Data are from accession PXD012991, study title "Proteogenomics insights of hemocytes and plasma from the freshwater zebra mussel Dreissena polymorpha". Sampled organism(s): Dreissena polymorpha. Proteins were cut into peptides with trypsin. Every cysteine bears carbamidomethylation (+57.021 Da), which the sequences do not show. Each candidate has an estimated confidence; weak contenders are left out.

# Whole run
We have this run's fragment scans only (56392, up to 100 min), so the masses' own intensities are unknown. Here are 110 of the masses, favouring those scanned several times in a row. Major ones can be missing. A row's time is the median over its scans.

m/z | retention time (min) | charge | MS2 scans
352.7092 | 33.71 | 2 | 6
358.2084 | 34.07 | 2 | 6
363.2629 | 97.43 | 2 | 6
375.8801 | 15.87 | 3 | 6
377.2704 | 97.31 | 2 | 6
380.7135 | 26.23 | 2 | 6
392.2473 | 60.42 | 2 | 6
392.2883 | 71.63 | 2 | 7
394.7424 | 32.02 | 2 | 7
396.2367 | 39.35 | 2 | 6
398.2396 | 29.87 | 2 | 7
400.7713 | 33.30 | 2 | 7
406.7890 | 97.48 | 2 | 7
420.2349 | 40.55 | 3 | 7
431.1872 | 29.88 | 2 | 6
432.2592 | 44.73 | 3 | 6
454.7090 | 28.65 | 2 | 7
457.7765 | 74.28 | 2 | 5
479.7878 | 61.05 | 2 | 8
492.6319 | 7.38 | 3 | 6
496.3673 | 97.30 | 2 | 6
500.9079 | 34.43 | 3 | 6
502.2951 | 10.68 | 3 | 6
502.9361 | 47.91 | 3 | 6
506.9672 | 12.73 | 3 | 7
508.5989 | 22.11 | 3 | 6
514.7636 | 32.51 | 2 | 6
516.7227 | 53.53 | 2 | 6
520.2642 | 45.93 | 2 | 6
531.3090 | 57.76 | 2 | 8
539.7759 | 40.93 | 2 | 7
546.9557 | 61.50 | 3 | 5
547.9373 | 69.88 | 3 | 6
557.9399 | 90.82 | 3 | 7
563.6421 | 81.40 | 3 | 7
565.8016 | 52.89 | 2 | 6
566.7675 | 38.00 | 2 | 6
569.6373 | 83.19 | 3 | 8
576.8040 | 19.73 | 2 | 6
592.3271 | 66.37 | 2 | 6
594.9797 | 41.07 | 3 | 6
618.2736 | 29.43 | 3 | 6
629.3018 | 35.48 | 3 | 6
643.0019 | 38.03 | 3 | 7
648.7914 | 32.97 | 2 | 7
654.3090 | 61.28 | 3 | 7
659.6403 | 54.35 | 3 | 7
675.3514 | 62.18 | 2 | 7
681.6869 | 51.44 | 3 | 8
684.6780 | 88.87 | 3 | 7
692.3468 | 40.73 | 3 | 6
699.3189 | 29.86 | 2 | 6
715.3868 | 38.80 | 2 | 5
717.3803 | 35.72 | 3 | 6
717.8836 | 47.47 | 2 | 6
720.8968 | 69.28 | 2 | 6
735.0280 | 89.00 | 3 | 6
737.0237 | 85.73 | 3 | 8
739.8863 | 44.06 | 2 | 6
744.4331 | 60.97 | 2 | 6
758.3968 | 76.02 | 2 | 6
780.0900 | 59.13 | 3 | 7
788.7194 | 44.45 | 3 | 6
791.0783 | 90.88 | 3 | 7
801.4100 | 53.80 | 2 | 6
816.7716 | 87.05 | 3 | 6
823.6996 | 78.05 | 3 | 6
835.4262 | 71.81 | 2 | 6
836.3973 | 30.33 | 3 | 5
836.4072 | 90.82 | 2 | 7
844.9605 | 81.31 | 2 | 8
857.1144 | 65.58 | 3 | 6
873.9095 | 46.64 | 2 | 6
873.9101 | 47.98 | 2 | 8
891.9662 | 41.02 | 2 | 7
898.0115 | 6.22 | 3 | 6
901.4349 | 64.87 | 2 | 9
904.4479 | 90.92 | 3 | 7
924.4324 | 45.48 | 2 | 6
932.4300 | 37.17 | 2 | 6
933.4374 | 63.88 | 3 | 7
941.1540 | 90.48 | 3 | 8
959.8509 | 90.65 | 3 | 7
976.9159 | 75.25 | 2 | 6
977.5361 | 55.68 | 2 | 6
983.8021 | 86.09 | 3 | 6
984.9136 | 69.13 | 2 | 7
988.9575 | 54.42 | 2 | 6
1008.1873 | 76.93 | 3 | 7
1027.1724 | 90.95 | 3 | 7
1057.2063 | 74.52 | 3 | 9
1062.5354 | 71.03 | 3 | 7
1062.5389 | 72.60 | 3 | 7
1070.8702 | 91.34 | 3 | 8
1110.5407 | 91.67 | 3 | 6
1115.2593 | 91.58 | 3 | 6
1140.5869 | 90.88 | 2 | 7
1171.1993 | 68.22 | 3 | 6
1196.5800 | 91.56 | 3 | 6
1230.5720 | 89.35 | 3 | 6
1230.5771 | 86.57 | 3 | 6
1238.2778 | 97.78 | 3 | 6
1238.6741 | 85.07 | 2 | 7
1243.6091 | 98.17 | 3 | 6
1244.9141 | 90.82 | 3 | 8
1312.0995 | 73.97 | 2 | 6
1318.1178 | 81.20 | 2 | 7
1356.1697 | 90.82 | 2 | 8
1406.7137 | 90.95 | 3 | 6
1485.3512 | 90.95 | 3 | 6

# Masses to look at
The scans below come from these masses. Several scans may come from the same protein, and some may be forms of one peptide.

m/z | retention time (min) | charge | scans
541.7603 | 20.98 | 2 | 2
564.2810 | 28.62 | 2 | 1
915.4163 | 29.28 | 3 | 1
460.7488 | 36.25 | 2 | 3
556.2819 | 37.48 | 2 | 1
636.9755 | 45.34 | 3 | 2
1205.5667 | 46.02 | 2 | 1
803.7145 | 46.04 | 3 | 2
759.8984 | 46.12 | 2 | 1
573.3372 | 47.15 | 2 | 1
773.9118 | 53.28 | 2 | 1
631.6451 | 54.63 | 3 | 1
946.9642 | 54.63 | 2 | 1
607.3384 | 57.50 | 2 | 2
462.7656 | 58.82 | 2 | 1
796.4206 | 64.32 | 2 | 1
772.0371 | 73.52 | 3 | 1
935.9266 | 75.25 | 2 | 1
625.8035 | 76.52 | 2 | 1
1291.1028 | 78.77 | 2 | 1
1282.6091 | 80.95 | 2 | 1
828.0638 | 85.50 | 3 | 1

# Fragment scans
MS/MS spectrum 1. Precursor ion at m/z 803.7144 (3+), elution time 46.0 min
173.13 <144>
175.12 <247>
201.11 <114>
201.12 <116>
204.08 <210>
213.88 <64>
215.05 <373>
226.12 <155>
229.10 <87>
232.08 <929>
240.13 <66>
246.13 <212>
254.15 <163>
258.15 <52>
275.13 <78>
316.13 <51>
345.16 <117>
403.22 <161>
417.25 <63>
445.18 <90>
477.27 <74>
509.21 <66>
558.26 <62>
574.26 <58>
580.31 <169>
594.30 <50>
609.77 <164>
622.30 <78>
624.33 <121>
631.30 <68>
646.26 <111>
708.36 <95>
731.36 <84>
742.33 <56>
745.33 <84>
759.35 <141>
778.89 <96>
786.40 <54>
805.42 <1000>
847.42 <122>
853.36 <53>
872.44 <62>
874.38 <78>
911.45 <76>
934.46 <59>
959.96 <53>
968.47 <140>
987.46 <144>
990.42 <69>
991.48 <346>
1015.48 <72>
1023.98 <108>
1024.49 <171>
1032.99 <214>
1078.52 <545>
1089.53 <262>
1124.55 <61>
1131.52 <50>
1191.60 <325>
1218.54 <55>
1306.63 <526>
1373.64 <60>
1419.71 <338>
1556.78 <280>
Rank 1: ACIENGAHHIDISGEPQYLER, probability 99%
Source protein: Saccharopine dehydrogenase NADP binding domain-containing protein (DPMN_088343, A0A9D4KTX7)
Annotation: 805.42: y6, 232.08: b2, 1078.52: y9, 1306.63: y11, 991.48: y8, 1419.71: y12, 1191.60: y10, 1556.78: y13, 1089.53: y19^2, 175.12: y1, 1032.99: y18^2, 204.08: a2, 1024.49: y18-NH3^2, 580.31: y4, 609.77: b11^2, 403.22: y6^2, 226.12: internal PQ, 173.13: internal IS-CO, 968.47: y17^2, 847.42: y14^2, 345.16: b3, 201.12: internal IS, 1023.98: y18-H2O^2, 778.89: y13^2, 708.36: y5, 275.13: internal HH, 911.45: y16^2, 990.42: b9, 240.13: internal ISG-H2O, 417.25: y3, 934.46: y7, 1218.54: b11, 853.36: b8, 959.96: y17-NH3^2, 258.15: internal ISG

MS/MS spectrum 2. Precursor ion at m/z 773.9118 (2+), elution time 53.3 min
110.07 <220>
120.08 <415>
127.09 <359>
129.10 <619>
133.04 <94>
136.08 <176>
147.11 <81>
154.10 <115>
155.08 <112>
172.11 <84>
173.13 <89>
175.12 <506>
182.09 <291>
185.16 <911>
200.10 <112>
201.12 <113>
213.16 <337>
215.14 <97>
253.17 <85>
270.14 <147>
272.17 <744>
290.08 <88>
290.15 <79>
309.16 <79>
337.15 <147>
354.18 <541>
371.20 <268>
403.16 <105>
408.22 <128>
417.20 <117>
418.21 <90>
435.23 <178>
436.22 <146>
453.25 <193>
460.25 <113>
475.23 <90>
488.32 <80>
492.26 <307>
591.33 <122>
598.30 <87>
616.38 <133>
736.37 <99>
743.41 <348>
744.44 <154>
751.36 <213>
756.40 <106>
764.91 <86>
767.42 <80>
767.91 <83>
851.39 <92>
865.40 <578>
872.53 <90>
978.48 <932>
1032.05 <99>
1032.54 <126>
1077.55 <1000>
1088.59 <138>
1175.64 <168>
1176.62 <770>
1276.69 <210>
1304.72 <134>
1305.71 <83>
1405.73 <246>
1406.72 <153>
Rank 1: QAK[Carbamyl]VVLNCVGPYR, probability 90%
Source protein: Saccharopine dehydrogenase NADP binding domain-containing protein (DPMN_088343, A0A9D4KTX7)
Annotation: 1077.55: y9, 978.48: y8, 185.16: internal VL-CO, 1176.62: y10, 865.40: y7, 354.18: b3-NH3, 175.12: y1, 127.09: internal GP-CO, 213.16: internal VL, 492.26: y4, 182.09: b2-H2O, 371.20: b3, 751.36: y6, 453.25: b4-NH3, 435.23: y3, 136.08: imm(Y), 591.33: y5, 155.08: internal GP, 200.10: b2, 133.04: imm(C(cam)), 475.23: y4-NH3, 418.21: y3-NH3, 764.91: precursor-H2O^2, 172.11: a2

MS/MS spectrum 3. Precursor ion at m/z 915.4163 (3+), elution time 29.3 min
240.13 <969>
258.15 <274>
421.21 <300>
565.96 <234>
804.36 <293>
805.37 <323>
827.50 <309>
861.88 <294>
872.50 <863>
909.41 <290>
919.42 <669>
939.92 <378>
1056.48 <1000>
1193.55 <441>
Rank 1: EKYEDSLGVN[Deamidated]GNGSVHHNSNNSLDR selected as M+1, probability 85%
Source protein: Kindlin-2 N-terminal domain-containing protein (DPMN_096116, A0A9D4LAJ9)
Annotation: 1056.48: y9, 240.13: b2-H2O, 919.42: y8, 939.92: y18^2, 805.37: y7, 421.21: b3, 861.88: y16^2, 804.36: y15^2, 909.41: precursor-NH3^3, 258.15: b2

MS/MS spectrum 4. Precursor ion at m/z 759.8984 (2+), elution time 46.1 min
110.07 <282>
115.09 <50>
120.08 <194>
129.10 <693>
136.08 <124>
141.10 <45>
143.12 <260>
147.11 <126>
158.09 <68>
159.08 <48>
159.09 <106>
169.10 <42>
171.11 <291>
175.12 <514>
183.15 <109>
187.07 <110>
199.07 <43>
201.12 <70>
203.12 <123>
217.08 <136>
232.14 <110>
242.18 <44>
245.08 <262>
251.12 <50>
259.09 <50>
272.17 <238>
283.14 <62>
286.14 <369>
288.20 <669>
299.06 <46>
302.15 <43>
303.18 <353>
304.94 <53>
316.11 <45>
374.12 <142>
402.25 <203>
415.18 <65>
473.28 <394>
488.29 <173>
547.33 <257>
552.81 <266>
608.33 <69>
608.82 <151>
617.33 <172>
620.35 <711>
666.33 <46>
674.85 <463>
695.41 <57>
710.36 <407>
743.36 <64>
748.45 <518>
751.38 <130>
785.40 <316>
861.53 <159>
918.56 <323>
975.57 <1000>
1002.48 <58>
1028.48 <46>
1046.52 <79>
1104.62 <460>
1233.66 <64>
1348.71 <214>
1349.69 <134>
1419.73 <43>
Rank 1: VADEEGGLKFAVAGR, probability 99%
Source protein: Saccharopine dehydrogenase NADP binding domain-containing protein (DPMN_088343, A0A9D4KTX7)
Annotation: 975.57: y10, 620.35: y6, 748.45: y7, 175.12: y1, 674.85: y13^2, 1104.62: y11, 710.36: y14^2, 473.28: y5, 286.14: b3, 303.18: y3, 918.56: y9, 171.11: b2, 552.81: y11^2, 245.08: internal DE, 143.12: a2, 402.25: y4, 120.08: imm(F), 488.29: y10^2, 617.33: y12^2, 861.53: y8, 374.12: internal DEE, 217.08: internal DE-CO, 751.38: precursor-NH3^2, 232.14: y2, 187.07: internal AD, 1046.52: b10, 608.33: y12-H2O^2, 158.09: y1-NH3, 415.18: b4, 1233.66: y12, 259.09: internal EE, 159.08: internal AD-CO, 666.33: y13-NH3^2, 316.11: internal ADE, 242.18: internal LK, 1419.73: y14

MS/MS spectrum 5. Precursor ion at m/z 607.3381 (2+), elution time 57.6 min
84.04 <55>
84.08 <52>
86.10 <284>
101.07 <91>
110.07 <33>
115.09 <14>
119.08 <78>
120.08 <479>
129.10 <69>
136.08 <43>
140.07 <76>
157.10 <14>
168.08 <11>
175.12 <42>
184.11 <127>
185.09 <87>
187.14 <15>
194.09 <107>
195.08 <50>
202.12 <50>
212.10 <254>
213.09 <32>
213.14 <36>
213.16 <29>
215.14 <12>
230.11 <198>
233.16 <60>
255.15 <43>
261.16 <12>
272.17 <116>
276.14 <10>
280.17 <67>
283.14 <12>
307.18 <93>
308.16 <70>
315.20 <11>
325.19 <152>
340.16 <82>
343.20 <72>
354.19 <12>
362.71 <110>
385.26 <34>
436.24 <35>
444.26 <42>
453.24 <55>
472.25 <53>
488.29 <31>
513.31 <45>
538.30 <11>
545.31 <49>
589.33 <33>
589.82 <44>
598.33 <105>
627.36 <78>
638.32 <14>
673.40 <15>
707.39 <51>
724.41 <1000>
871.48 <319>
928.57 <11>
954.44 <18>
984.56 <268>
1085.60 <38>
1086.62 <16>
Rank 1: QTLFPNQLPR, probability 99%
Source protein: Saccharopine dehydrogenase NADP binding domain-containing protein (DPMN_088343, A0A9D4KTX7)
Annotation: 724.41: y6, 120.08: imm(F), 871.48: y7, 86.10: imm(L/I), 984.56: y8, 212.10: b2-H2O, 230.11: b2, 325.19: b3-H2O, 272.17: y2, 362.71: y6^2, 598.33: precursor-H2O^2, 101.07: a1, 340.16: internal PNQ, 627.36: y5, 343.20: b3, 233.16: internal LF-CO, 84.04: imm(Q-NH3), 453.24: internal PNQL, 472.25: b4-H2O, 707.39: y6-NH3, 202.12: a2, 513.31: y4, 255.15: y2-NH3, 175.12: y1, 1085.60: y9, 436.24: y7^2, 385.26: y3, 213.09: b2-NH3, 187.14: internal TL-CO, 215.14: internal TL, 354.19: y6-NH3^2, 261.16: internal LF, 315.20: a3

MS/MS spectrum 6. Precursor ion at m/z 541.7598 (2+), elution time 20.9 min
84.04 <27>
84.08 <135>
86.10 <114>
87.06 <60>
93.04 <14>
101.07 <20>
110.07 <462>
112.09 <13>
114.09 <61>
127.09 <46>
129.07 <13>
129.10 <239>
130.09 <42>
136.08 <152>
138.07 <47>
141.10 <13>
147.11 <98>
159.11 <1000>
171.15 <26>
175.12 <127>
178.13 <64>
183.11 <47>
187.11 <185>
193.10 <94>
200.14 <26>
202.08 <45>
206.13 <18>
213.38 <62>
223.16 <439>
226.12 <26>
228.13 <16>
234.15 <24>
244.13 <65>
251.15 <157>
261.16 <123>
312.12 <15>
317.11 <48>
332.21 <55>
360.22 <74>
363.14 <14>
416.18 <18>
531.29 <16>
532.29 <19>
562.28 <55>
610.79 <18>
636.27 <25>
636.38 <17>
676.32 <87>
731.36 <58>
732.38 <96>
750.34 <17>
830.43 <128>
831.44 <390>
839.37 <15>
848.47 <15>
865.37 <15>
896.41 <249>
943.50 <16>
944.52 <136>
Rank 1: SVGYNSDVNK, probability 99%
Source protein: Saccharopine dehydrogenase NADP binding domain-containing protein (DPMN_088343, A0A9D4KTX7)
Annotation: 159.11: a2, 896.41: y8, 129.10: y1-H2O, 187.11: b2, 136.08: imm(Y), 84.08: imm(K-NH3), 261.16: y2, 147.11: y1, 676.32: y6, 360.22: y3, 244.13: b3, 87.06: imm(N), 562.28: y5, 317.11: internal NSD, 130.09: y1-NH3, 226.12: b3-H2O, 416.18: internal NSDV

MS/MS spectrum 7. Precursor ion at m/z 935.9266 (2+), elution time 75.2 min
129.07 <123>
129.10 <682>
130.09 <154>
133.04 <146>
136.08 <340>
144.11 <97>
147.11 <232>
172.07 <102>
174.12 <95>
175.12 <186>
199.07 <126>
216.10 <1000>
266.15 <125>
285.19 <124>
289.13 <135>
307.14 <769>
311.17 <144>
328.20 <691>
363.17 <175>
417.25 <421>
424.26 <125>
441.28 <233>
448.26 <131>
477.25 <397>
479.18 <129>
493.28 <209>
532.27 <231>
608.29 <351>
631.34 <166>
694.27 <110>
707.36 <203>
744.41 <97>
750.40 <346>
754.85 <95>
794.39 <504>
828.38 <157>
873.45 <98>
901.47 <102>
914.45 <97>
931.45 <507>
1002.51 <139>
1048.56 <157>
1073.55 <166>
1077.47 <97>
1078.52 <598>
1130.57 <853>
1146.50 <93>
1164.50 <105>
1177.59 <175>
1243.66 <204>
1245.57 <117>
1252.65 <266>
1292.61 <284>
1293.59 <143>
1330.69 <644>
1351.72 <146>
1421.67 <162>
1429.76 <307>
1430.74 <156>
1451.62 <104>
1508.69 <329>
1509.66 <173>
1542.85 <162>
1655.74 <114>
Rank 1: TNFSEDVFHSVMGLCK, probability 99%
Source protein: Kindlin-2 N-terminal domain-containing protein (DPMN_096116, A0A9D4LAJ9)
Annotation: 216.10: b2, 307.14: y2, 129.10: y1-H2O, 1078.52: y9, 931.45: y8, 794.39: y7, 477.25: y4, 608.29: y5, 1508.69: y13, 1292.61: y11, 147.11: y1, 707.36: y6, 363.17: b3, 1177.59: y10, 828.38: y14^2, 130.09: y1-NH3, 133.04: imm(C(cam)), 289.13: y2-H2O, 479.18: internal FSED, 199.07: b2-NH3, 1655.74: y14, 694.27: b6, 1164.50: b10, 1451.62: b13, 1077.47: b9, 754.85: y13^2

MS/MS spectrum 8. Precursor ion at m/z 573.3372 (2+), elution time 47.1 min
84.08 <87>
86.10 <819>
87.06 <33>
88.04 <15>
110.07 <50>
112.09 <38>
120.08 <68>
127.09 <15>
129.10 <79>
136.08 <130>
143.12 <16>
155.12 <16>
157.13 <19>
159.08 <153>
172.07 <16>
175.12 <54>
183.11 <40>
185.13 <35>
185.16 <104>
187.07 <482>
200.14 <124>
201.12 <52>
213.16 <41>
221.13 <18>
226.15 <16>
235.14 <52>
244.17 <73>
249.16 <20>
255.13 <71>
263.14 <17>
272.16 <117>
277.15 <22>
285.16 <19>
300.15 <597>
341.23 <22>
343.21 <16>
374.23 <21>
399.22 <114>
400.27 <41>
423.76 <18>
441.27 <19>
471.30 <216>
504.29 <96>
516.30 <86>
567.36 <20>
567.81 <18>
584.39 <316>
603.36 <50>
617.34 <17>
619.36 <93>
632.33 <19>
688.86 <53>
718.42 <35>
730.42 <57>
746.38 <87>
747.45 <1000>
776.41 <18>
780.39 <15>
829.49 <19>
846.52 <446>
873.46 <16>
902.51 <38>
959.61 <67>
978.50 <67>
Rank 1: DALVYLARPK, probability 99%
Source protein: Kindlin-2 N-terminal domain-containing protein (DPMN_096116, A0A9D4LAJ9)
Annotation: 747.45: y6, 86.10: imm(L/I), 300.15: b3, 187.07: b2, 846.52: y7, 584.39: y5, 471.30: y4, 159.08: a2, 136.08: imm(Y), 272.16: a3, 399.22: b4, 185.16: internal LV-CO, 504.29: internal YLAR, 84.08: imm(K-NH3), 129.10: y1-H2O, 244.17: y2, 959.61: y8, 730.42: y6-NH3, 235.14: internal VY-CO, 213.16: internal LV, 400.27: y3, 902.51: b8, 112.09: imm(R-NH3), 185.13: internal AL, 341.23: internal LAR, 277.15: internal YL, 374.23: y6^2, 249.16: internal YL-CO, 567.36: y5-NH3, 829.49: y7-NH3, 157.13: internal AL-CO, 423.76: y7^2, 263.14: internal VY, 226.15: y2-H2O, 88.04: a1

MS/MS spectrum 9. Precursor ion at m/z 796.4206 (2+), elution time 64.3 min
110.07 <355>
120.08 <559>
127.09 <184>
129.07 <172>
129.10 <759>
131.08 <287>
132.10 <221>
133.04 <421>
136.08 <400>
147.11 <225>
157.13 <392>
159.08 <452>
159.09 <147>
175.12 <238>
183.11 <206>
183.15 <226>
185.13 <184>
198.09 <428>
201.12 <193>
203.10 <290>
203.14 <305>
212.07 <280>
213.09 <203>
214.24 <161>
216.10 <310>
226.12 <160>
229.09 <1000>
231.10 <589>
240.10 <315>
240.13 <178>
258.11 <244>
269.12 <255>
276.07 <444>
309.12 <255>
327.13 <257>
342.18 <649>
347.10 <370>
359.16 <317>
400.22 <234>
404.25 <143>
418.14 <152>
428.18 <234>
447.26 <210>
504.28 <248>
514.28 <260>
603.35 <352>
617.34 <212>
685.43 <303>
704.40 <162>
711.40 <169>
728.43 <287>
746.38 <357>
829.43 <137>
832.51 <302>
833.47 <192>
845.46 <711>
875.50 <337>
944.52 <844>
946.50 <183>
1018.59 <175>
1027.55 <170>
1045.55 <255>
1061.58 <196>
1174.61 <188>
Rank 1: NNIKFEVVTEQSAL, probability 99%
Source protein: Saccharopine dehydrogenase NADP binding domain-containing protein (DPMN_088343, A0A9D4KTX7)
Annotation: 229.09: b2, 944.52: b8, 845.46: b7, 342.18: b3, 120.08: imm(F), 746.38: b6, 359.16: internal TEQ, 203.14: y2, 212.07: b2-NH3, 514.28: b9-H2O^2, 504.28: internal KFEV, 400.22: y4-H2O, 132.10: y1, 617.34: b5, 1174.61: b10, 185.13: y2-H2O, 1027.55: b9-H2O, 829.43: y8-NH3

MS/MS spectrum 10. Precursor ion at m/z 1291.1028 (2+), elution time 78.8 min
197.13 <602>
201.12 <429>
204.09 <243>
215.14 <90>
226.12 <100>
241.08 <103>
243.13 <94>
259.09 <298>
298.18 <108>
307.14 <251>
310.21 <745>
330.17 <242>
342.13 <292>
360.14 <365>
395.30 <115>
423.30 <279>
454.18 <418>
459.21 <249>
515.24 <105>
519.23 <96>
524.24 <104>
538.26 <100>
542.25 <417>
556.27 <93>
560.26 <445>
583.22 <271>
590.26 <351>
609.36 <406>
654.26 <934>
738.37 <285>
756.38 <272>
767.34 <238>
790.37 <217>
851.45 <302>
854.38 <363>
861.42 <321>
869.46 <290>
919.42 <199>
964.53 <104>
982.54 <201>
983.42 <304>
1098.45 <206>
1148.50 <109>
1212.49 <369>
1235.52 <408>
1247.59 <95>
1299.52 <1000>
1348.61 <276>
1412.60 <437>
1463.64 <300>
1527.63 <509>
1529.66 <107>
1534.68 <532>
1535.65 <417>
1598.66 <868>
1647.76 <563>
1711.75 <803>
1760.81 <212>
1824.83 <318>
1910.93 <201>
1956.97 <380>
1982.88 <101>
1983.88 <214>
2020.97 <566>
Rank 1: SLEETPVIIADISNDESIAEM[Oxidation]CK selected as M+1, probability 99%
Source protein: Saccharopine dehydrogenase NADP binding domain-containing protein (DPMN_088343, A0A9D4KTX7)
Annotation: 1299.52: y11, 654.26: y5, 1598.66: y14, 1711.75: y15, 310.21: internal PVI, 197.13: internal PV, 2020.97: y18, 1647.76: y15-CH4SO, 1534.68: y14-CH4SO, 1527.63: y13, 560.26: b5, 1412.60: y12, 201.12: b2, 454.18: y3, 542.25: b5-H2O, 1235.52: y11-CH4SO, 609.36: internal PVIIAD, 1212.49: y10, 360.14: internal EET, 854.38: y7, 590.26: y5-CH4SO, 1824.83: y16, 983.42: y8, 851.45: b8-H2O, 259.09: internal EE, 342.13: internal EET-H2O, 869.46: b8, 738.37: b7-H2O, 423.30: internal PVII, 1348.61: y12-CH4SO, 756.38: b7, 583.22: y4, 307.14: y2, 459.21: b4, 330.17: b3, 767.34: y6, 790.37: y7-CH4SO, 1098.45: y9, 982.54: b9, 919.42: y8-CH4SO, 1148.50: y10-CH4SO, 298.18: internal TPV, 964.53: b9-H2O, 241.08: internal EE-H2O, 519.23: y4-CH4SO, 243.13: internal LE, 215.14: internal LE-CO

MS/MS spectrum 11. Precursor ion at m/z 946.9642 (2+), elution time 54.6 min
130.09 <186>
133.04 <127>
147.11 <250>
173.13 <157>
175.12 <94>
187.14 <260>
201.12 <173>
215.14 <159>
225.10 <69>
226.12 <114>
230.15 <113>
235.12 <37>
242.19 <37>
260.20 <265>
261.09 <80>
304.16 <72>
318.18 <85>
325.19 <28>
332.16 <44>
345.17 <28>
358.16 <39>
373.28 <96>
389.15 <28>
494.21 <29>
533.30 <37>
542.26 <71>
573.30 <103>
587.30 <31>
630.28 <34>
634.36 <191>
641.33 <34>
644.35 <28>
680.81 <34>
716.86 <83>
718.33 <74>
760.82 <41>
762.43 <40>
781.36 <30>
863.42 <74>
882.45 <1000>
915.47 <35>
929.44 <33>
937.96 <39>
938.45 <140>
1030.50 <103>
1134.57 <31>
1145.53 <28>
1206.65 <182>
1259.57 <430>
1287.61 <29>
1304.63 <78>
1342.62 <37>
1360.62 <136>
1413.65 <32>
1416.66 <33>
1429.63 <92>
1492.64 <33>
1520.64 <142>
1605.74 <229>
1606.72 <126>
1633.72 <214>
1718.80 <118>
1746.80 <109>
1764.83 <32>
Rank 1: SLMEQGLRDNDTCLLK, probability 99%
Source protein: Kindlin-2 N-terminal domain-containing protein (DPMN_096116, A0A9D4LAJ9)
Annotation: 1259.57: b11, 260.20: y2, 147.11: y1, 1633.72: b14, 634.36: y5, 130.09: y1-NH3, 201.12: b2, 173.13: a2, 1520.64: b13, 938.45: precursor-NH3^2, 1360.62: b12, 133.04: imm(C(cam)), 1746.80: b15, 1030.50: b9, 373.28: y3, 716.86: y12^2, 261.09: internal ME, 863.42: y7, 332.16: b3, 760.82: b13^2, 937.96: precursor-H2O^2, 1342.62: b12-H2O, 533.30: y4, 242.19: y2-H2O, 915.47: b8, 630.28: b11^2, 680.81: b12^2, 1492.64: a13, 1287.61: y11-NH3, 389.15: internal MEQ
Probable second peptide in the scan: TITKDELFTIEDSHPQVQIVSHNGK (3+, m/z 946.15): 215.14: b2, 318.18: y3, 542.26: y5, 641.33: y6, 1206.65: y11

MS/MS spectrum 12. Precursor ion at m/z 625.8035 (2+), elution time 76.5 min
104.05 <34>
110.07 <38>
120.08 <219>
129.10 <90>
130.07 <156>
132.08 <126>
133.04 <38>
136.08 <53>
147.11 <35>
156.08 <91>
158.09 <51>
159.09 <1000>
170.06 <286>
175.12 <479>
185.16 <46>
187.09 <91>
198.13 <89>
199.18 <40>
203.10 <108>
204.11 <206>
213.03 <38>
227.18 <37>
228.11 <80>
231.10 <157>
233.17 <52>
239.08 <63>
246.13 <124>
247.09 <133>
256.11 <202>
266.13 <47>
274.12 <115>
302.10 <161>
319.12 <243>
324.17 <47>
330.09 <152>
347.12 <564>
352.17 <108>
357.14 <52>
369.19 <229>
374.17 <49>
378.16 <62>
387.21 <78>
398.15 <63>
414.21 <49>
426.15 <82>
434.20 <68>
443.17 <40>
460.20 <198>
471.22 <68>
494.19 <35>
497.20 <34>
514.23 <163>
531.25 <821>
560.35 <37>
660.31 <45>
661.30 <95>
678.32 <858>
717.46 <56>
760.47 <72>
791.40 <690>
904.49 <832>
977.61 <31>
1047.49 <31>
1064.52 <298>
Rank 1: WCLIFPGSDR, probability 99%
Source protein: Saccharopine dehydrogenase NADP binding domain-containing protein (DPMN_088343, A0A9D4KTX7)
Annotation: 159.09: imm(W), 678.32: y6, 904.49: y8, 531.25: y5, 791.40: y7, 347.12: b2, 175.12: y1, 1064.52: y9, 319.12: a2, 120.08: imm(F), 460.20: b3, 514.23: y5-NH3, 246.13: internal CL-CO, 274.12: internal CL, 661.30: y6-NH3, 387.21: internal CLI, 434.20: y4, 357.14: internal PGSD, 158.09: y1-NH3, 266.13: y5^2, 660.31: y6-H2O, 199.18: internal LI-CO, 133.04: imm(C(cam)), 227.18: internal LI, 1047.49: y9-NH3

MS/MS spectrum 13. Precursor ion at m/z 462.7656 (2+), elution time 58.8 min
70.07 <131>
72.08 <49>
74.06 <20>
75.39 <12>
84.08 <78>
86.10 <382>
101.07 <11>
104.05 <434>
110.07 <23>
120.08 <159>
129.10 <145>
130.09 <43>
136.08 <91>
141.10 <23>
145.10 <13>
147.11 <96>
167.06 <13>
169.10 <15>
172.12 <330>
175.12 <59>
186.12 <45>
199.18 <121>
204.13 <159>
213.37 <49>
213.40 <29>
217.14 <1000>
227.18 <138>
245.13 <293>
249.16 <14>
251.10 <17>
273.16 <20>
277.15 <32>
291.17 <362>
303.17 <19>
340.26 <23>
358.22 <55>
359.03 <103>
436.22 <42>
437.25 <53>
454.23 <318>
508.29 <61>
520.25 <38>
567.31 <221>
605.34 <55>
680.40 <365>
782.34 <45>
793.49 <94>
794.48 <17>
Rank 1: MLLLYSGK, probability 99%
Source protein: Saccharopine dehydrogenase NADP binding domain-containing protein (DPMN_088343, A0A9D4KTX7)
Annotation: 217.14: a2, 104.05: imm(M), 86.10: imm(L/I), 680.40: y6, 291.17: y3, 454.23: y4, 245.13: b2, 567.31: y5, 204.13: y2, 129.10: y1-H2O, 227.18: internal LL, 199.18: internal LL-CO, 147.11: y1, 793.49: y7, 136.08: imm(Y), 84.08: imm(K-NH3), 358.22: b3, 186.12: y2-H2O, 130.09: y1-NH3, 436.22: y4-H2O, 277.15: internal LY, 340.26: internal LLL, 273.16: y3-H2O, 251.10: internal YS, 249.16: internal LY-CO
Probable second peptide in the scan: DRTFFDPAVYR (3+, m/z 462.90): 175.12: y1, 437.25: y3, 508.29: y4, 520.25: b4, 605.34: y5

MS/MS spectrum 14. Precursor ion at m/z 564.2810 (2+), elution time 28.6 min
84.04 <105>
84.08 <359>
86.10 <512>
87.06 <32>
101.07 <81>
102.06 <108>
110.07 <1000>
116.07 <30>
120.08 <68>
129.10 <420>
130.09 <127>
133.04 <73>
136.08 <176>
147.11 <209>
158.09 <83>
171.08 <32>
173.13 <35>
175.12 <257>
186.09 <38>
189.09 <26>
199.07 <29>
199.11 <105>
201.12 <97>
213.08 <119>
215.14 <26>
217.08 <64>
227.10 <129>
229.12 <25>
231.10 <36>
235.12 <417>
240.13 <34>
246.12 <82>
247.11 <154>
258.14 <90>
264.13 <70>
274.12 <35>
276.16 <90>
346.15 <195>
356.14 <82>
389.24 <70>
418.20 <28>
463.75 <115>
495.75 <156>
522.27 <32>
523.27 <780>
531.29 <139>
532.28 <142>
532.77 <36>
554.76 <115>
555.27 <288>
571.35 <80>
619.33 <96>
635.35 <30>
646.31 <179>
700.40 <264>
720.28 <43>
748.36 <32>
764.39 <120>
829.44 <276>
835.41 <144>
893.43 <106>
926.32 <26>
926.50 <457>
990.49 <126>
Rank 1: HPEELSLM[Oxidation]R, probability 99%
Source protein: Kindlin-2 N-terminal domain-containing protein (DPMN_096116, A0A9D4LAJ9)
Annotation: 110.07: imm(H), 86.10: imm(L/I), 926.50: y8-CH4SO, 235.12: b2, 555.27: precursor-H2O^2, 829.44: y7-CH4SO, 700.40: y6-CH4SO, 175.12: y1, 346.15: b3-H2O, 495.75: y8^2, 247.11: b4^2, 532.28: precursor-CH4SO^2, 990.49: y8, 764.39: y6, 463.75: y8-CH4SO^2, 102.06: imm(E), 893.43: y7, 84.04: imm(E-H2O), 158.09: y1-NH3, 356.14: internal PEE, 522.27: y4, 635.35: y5

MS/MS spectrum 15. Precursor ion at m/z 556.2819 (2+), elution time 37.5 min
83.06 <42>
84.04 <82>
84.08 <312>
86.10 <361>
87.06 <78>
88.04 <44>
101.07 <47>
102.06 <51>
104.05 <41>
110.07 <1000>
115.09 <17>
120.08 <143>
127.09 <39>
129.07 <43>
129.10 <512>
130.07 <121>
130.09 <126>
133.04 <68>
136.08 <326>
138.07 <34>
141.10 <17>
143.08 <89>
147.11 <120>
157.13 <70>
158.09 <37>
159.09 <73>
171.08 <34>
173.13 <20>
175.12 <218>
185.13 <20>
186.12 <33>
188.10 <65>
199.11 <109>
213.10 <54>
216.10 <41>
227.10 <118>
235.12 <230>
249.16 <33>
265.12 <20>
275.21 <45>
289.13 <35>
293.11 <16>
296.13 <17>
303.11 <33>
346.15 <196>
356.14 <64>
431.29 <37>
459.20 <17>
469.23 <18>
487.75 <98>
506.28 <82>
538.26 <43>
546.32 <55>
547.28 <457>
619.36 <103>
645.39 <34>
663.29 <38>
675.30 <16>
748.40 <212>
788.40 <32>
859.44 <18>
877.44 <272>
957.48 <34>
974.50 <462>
Against scan 14, the neutral mass is about 16.00 Da lighter. Recurring here: that scan's b2 and y1. Shifted by that mass: scan 14's y4 to 506.28, y5 to 619.36, y6 to 748.40, y7 to 877.44, y8 to 974.50.
Rank 1: HPEELSLMR, probability 99%
Source protein: Kindlin-2 N-terminal domain-containing protein (DPMN_096116, A0A9D4LAJ9)
Annotation: 110.07: imm(H), 974.50: y8, 547.28: precursor-H2O^2, 86.10: imm(L/I), 877.44: y7, 235.12: b2, 175.12: y1, 748.40: y6, 346.15: b3-H2O, 227.10: internal PE, 199.11: internal PE-CO, 619.36: y5, 487.75: y8^2, 84.04: imm(E-H2O), 506.28: y4, 356.14: internal PEE, 102.06: imm(E), 104.05: imm(M), 158.09: y1-NH3, 289.13: y2-NH3, 957.48: y8-NH3, 788.40: b7-H2O, 859.44: y7-H2O, 469.23: b8^2

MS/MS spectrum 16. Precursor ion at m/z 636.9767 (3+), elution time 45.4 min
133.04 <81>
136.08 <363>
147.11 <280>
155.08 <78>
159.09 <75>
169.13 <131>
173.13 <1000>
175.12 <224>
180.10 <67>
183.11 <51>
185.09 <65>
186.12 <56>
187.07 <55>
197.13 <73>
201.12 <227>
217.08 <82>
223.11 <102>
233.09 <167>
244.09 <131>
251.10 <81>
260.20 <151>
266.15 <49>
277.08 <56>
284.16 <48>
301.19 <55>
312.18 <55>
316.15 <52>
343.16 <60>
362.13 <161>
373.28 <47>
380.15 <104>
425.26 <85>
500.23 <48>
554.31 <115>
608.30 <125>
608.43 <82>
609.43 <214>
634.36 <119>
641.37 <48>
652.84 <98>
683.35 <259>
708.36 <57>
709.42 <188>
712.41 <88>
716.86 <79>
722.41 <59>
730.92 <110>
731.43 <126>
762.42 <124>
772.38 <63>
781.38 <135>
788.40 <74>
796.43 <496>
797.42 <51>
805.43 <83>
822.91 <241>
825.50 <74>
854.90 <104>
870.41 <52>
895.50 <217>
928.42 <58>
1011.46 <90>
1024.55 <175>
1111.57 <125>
Relative to scan 11, this peptide measures about 15.99 Da heavier. The peaks in common include scan 11's b2, y1, y2, y3, y5 and y12^2.
Rank 1: SLM[Oxidation]EQGLRDNDTCLLK, probability 99%
Source protein: Kindlin-2 N-terminal domain-containing protein (DPMN_096116, A0A9D4LAJ9)
Annotation: 173.13: a2, 147.11: y1, 822.91: y14-CH4SO^2, 201.12: b2, 260.20: y2, 781.38: y13^2, 634.36: y5, 854.90: y14^2, 652.84: y11^2, 133.04: imm(C(cam)), 716.86: y12^2, 772.38: y13-H2O^2, 183.11: b2-H2O, 284.16: b3-CH4SO, 373.28: y3

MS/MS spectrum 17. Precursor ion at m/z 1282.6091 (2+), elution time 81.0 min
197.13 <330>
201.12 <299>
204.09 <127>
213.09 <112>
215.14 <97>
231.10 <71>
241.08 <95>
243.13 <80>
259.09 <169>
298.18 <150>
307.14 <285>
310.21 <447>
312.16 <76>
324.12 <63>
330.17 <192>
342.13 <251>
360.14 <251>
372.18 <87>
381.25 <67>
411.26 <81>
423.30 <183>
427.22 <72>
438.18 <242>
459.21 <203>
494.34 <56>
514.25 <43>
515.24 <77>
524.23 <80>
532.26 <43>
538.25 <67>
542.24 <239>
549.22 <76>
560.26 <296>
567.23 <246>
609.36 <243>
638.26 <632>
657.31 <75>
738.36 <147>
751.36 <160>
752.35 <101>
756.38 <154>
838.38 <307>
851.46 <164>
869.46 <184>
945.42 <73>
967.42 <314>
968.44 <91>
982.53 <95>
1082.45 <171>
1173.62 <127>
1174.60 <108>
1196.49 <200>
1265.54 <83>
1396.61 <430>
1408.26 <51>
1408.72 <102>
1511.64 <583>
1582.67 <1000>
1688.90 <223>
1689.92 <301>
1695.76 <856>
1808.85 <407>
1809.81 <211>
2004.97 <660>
Rank 1: SLEETPVIIADISNDESIAEMCK, probability 99%
Source protein: Saccharopine dehydrogenase NADP binding domain-containing protein (DPMN_088343, A0A9D4KTX7)
Annotation: 1582.67: y14, 1695.76: y15, 2004.97: y18, 638.26: y5, 1511.64: y13, 310.21: internal PVI, 1396.61: y12, 1808.85: y16, 197.13: internal PV, 967.42: y8, 838.38: y7, 201.12: b2, 560.26: b5, 307.14: y2, 342.13: internal EET-H2O, 360.14: internal EET, 567.23: y4, 609.36: internal PVIIAD, 438.18: y3, 542.24: b5-H2O, 459.21: b4, 1196.49: y10, 330.17: b3, 869.46: b8, 423.30: internal PVII, 1082.45: y9, 259.09: internal EE, 851.46: b8-H2O, 756.38: b7, 298.18: internal TPV, 738.36: b7-H2O, 213.09: internal ET-H2O, 215.14: internal LE-CO, 241.08: internal EE-H2O, 372.18: internal LEE, 411.26: internal TPVI, 243.13: internal LE, 312.16: b3-H2O, 549.22: y4-H2O, 657.31: b6, 427.22: internal ETPV, 231.10: internal ET, 532.26: a5

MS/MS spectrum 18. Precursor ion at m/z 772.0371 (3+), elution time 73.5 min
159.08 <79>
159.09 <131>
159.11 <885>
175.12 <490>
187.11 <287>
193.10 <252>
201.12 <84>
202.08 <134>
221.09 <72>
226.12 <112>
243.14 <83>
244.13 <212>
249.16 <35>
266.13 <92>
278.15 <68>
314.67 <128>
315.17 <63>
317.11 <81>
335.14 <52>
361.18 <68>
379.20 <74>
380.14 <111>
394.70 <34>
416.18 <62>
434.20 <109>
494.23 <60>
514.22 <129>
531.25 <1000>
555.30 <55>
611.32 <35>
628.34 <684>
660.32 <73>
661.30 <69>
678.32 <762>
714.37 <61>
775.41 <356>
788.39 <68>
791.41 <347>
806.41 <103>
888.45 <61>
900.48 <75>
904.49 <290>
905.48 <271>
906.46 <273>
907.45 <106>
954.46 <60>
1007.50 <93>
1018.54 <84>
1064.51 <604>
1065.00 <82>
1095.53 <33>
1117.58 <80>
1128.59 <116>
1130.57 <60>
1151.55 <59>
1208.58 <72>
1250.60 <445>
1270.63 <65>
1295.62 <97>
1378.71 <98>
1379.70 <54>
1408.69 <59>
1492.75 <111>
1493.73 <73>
Compared with scan 12, the neutral mass is about 1063.50 Da heavier. Recurring here: scan 12's y1, y4, y5, y5^2, y6, y7 and y8.
Rank 1: SVGYNSDVNKWCLIFPGSDR, probability 99%
Source protein: Saccharopine dehydrogenase NADP binding domain-containing protein (DPMN_088343, A0A9D4KTX7)
Annotation: 531.25: y5, 159.11: a2, 678.32: y6, 1064.51: b10, 175.12: y1, 791.41: y7, 904.49: y8, 187.11: b2, 193.10: internal GY-CO, 244.13: b3, 202.08: internal NS, 159.09: imm(W), 514.22: y5-NH3, 226.12: b3-H2O, 1492.75: y12, 434.20: y4, 1378.71: y11, 266.13: y5^2, 243.14: internal NK, 317.11: internal NSD, 660.32: y6-H2O, 221.09: internal GY, 661.30: y6-NH3, 416.18: internal NSDV, 954.46: y16^2, 335.14: internal GYN
Probable second peptide in the scan: KDLYANTVLSGGSTMFPGIADR (3+, m/z 771.72): 361.18: y3, 628.34: y6, 775.41: y7, 806.41: b7, 1007.50: y9, 1151.55: y11, 1208.58: y12, 1408.69: y14

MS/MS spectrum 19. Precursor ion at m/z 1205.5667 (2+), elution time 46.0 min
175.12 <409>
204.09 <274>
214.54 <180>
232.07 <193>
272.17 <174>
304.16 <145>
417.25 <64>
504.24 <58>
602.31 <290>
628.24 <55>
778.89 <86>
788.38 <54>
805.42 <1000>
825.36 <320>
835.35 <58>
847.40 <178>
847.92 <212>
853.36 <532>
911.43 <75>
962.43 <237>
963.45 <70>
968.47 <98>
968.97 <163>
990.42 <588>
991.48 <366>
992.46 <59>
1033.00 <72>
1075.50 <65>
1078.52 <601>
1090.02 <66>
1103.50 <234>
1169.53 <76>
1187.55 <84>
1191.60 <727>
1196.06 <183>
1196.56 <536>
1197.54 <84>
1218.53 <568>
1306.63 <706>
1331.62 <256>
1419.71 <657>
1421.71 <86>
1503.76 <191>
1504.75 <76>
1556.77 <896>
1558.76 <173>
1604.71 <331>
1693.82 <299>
Rank 1: ACIENGAHHIDISGEPQYLER selected as M+1, probability 99%
Source protein: Saccharopine dehydrogenase NADP binding domain-containing protein (DPMN_088343, A0A9D4KTX7)
Annotation: 805.42: y6, 1556.77: y13, 1191.60: y10, 1306.63: y11, 1419.71: y12, 1078.52: y9, 990.42: b9, 1218.53: b11, 1196.56: precursor-NH3^2, 853.36: b8, 175.12: y1, 991.48: y8, 1604.71: b15, 825.36: a8, 1693.82: y14, 1331.62: b12, 962.43: a9, 1103.50: b10, 232.07: b2, 1196.06: precursor-H2O^2, 847.40: y14^2, 968.97: y17^2 iso1, 304.16: y2, 968.47: y17^2, 778.89: y13^2, 1169.53: y20^2, 911.43: y16^2, 1033.00: y18^2, 417.25: y3, 835.35: b8-H2O, 628.24: b6-NH3, 788.38: y6-NH3

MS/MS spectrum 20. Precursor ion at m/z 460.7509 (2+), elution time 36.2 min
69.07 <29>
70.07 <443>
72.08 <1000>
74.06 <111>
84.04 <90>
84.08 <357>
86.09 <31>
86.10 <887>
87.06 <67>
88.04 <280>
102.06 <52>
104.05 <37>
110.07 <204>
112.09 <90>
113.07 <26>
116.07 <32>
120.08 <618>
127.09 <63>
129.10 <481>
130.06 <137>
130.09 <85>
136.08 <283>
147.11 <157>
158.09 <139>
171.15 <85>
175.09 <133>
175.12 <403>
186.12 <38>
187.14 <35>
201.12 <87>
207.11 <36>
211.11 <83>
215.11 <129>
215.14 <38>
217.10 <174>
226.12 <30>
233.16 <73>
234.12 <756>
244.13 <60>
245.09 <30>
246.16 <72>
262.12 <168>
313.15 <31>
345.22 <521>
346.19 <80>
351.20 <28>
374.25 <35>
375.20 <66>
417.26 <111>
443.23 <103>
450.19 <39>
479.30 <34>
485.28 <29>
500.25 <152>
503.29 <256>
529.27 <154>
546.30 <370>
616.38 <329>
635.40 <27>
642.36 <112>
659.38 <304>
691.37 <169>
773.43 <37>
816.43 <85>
Rank 1: NFIEK[Carbamyl]AR, probability 90%
Source protein: Kindlin-2 N-terminal domain-containing protein (DPMN_096116, A0A9D4LAJ9)
Annotation: 86.10: imm(L/I), 234.12: a2, 120.08: imm(F), 175.12: y1, 546.30: y4, 659.38: y5, 262.12: b2, 529.27: y4-NH3, 158.09: y1-NH3, 642.36: y5-NH3, 417.26: y3, 84.04: imm(E-H2O), 112.09: imm(R-NH3), 246.16: y2, 87.06: a1, 375.20: b3, 102.06: imm(E), 245.09: b2-NH3

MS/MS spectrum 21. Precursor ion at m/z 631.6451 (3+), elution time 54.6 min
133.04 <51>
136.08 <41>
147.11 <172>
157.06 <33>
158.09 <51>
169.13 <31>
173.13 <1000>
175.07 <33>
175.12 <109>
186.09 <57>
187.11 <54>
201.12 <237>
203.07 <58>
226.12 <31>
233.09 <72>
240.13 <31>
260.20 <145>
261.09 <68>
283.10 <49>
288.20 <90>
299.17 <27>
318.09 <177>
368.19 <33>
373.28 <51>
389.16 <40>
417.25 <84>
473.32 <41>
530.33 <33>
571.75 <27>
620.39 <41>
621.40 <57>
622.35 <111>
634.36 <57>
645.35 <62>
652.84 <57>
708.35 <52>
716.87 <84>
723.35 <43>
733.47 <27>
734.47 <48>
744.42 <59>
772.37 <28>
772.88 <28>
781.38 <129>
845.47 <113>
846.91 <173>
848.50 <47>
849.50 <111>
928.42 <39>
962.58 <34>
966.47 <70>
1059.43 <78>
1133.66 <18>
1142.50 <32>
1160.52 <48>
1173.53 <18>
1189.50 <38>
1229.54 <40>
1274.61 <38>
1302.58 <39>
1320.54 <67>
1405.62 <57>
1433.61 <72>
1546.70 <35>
Same neutral mass as scan 11, at another charge and at about the same time. Shared peaks include that scan's b2, y1, y2, y3, y5 and y12^2.
Rank 1: SLMEQGLRDNDTCLLK, probability 99%
Source protein: Kindlin-2 N-terminal domain-containing protein (DPMN_096116, A0A9D4LAJ9)
Annotation: 173.13: a2, 201.12: b2, 846.91: y14^2, 147.11: y1, 260.20: y2, 781.38: y13^2, 716.87: y12^2, 233.09: internal ME-CO, 261.09: internal ME, 634.36: y5, 652.84: y11^2, 186.09: internal QG, 708.35: y12-NH3^2, 158.09: internal QG-CO, 373.28: y3, 133.04: imm(C(cam)), 299.17: internal QGL

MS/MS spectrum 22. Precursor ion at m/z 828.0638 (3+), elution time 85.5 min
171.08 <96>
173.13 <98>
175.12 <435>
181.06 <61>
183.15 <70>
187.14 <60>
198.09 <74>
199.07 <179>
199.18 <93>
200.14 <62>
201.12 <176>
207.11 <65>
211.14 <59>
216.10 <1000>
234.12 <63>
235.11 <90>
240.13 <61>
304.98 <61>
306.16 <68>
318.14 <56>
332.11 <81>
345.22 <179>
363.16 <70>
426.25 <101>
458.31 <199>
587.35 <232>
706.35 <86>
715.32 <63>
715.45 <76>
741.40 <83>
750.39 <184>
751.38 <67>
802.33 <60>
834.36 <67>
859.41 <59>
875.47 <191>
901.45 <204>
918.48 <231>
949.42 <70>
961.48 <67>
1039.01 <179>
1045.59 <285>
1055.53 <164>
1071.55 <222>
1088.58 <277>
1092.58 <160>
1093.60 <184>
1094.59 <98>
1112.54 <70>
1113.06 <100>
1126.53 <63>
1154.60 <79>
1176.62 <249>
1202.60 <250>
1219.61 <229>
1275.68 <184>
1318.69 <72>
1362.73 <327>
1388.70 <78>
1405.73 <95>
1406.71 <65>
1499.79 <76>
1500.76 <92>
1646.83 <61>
Rank 1: unassigned

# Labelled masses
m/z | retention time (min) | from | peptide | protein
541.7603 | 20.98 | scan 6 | SVGYNSDVNK | Saccharopine dehydrogenase NADP binding domain-containing protein (A0A9D4KTX7)
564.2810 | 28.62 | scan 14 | HPEELSLM[Oxidation]R | Kindlin-2 N-terminal domain-containing protein (A0A9D4LAJ9)
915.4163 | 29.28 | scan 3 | EKYEDSLGVN[Deamidated]GNGSVHHNSNNSLDR selected as M+1 | Kindlin-2 N-terminal domain-containing protein (A0A9D4LAJ9)
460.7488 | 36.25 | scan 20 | NFIEK[Carbamyl]AR | Kindlin-2 N-terminal domain-containing protein (A0A9D4LAJ9)
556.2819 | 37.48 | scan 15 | HPEELSLMR | Kindlin-2 N-terminal domain-containing protein (A0A9D4LAJ9)
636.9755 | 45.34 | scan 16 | SLM[Oxidation]EQGLRDNDTCLLK | Kindlin-2 N-terminal domain-containing protein (A0A9D4LAJ9)
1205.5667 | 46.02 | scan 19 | ACIENGAHHIDISGEPQYLER selected as M+1 | Saccharopine dehydrogenase NADP binding domain-containing protein (A0A9D4KTX7)
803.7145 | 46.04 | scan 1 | ACIENGAHHIDISGEPQYLER | Saccharopine dehydrogenase NADP binding domain-containing protein (A0A9D4KTX7)
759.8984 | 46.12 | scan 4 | VADEEGGLKFAVAGR | Saccharopine dehydrogenase NADP binding domain-containing protein (A0A9D4KTX7)
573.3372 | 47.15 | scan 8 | DALVYLARPK | Kindlin-2 N-terminal domain-containing protein (A0A9D4LAJ9)
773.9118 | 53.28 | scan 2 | QAK[Carbamyl]VVLNCVGPYR | Saccharopine dehydrogenase NADP binding domain-containing protein (A0A9D4KTX7)
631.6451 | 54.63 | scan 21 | SLMEQGLRDNDTCLLK | Kindlin-2 N-terminal domain-containing protein (A0A9D4LAJ9)
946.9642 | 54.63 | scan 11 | SLMEQGLRDNDTCLLK | Kindlin-2 N-terminal domain-containing protein (A0A9D4LAJ9)
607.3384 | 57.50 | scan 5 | QTLFPNQLPR | Saccharopine dehydrogenase NADP binding domain-containing protein (A0A9D4KTX7)
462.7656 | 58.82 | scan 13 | MLLLYSGK | Saccharopine dehydrogenase NADP binding domain-containing protein (A0A9D4KTX7)
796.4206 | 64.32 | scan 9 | NNIKFEVVTEQSAL | Saccharopine dehydrogenase NADP binding domain-containing protein (A0A9D4KTX7)
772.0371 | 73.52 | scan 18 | SVGYNSDVNKWCLIFPGSDR | Saccharopine dehydrogenase NADP binding domain-containing protein (A0A9D4KTX7)
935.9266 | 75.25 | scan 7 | TNFSEDVFHSVMGLCK | Kindlin-2 N-terminal domain-containing protein (A0A9D4LAJ9)
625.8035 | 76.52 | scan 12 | WCLIFPGSDR | Saccharopine dehydrogenase NADP binding domain-containing protein (A0A9D4KTX7)
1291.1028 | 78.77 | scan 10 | SLEETPVIIADISNDESIAEM[Oxidation]CK selected as M+1 | Saccharopine dehydrogenase NADP binding domain-containing protein (A0A9D4KTX7)
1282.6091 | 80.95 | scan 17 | SLEETPVIIADISNDESIAEMCK | Saccharopine dehydrogenase NADP binding domain-containing protein (A0A9D4KTX7)
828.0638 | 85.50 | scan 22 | no label | -

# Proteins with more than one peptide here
- Scans 1, 2, 4, 5, 6, 9, 10, 12, 13, 17, 18 and 19: 10 peptides of Saccharopine dehydrogenase NADP binding domain-containing protein (DPMN_088343, A0A9D4KTX7). These scans cover residues 28-42, 61-96, 105-133, 208-217, 226-245 and 413-426 of its 426 residues.
- Scans 3, 7, 8, 11, 14, 15, 16, 20 and 21: 6 peptides of Kindlin-2 N-terminal domain-containing protein (DPMN_096116, A0A9D4LAJ9). These scans cover residues 109-124, 130-138, 163-187, 259-275 and 286-301 of its 336 residues.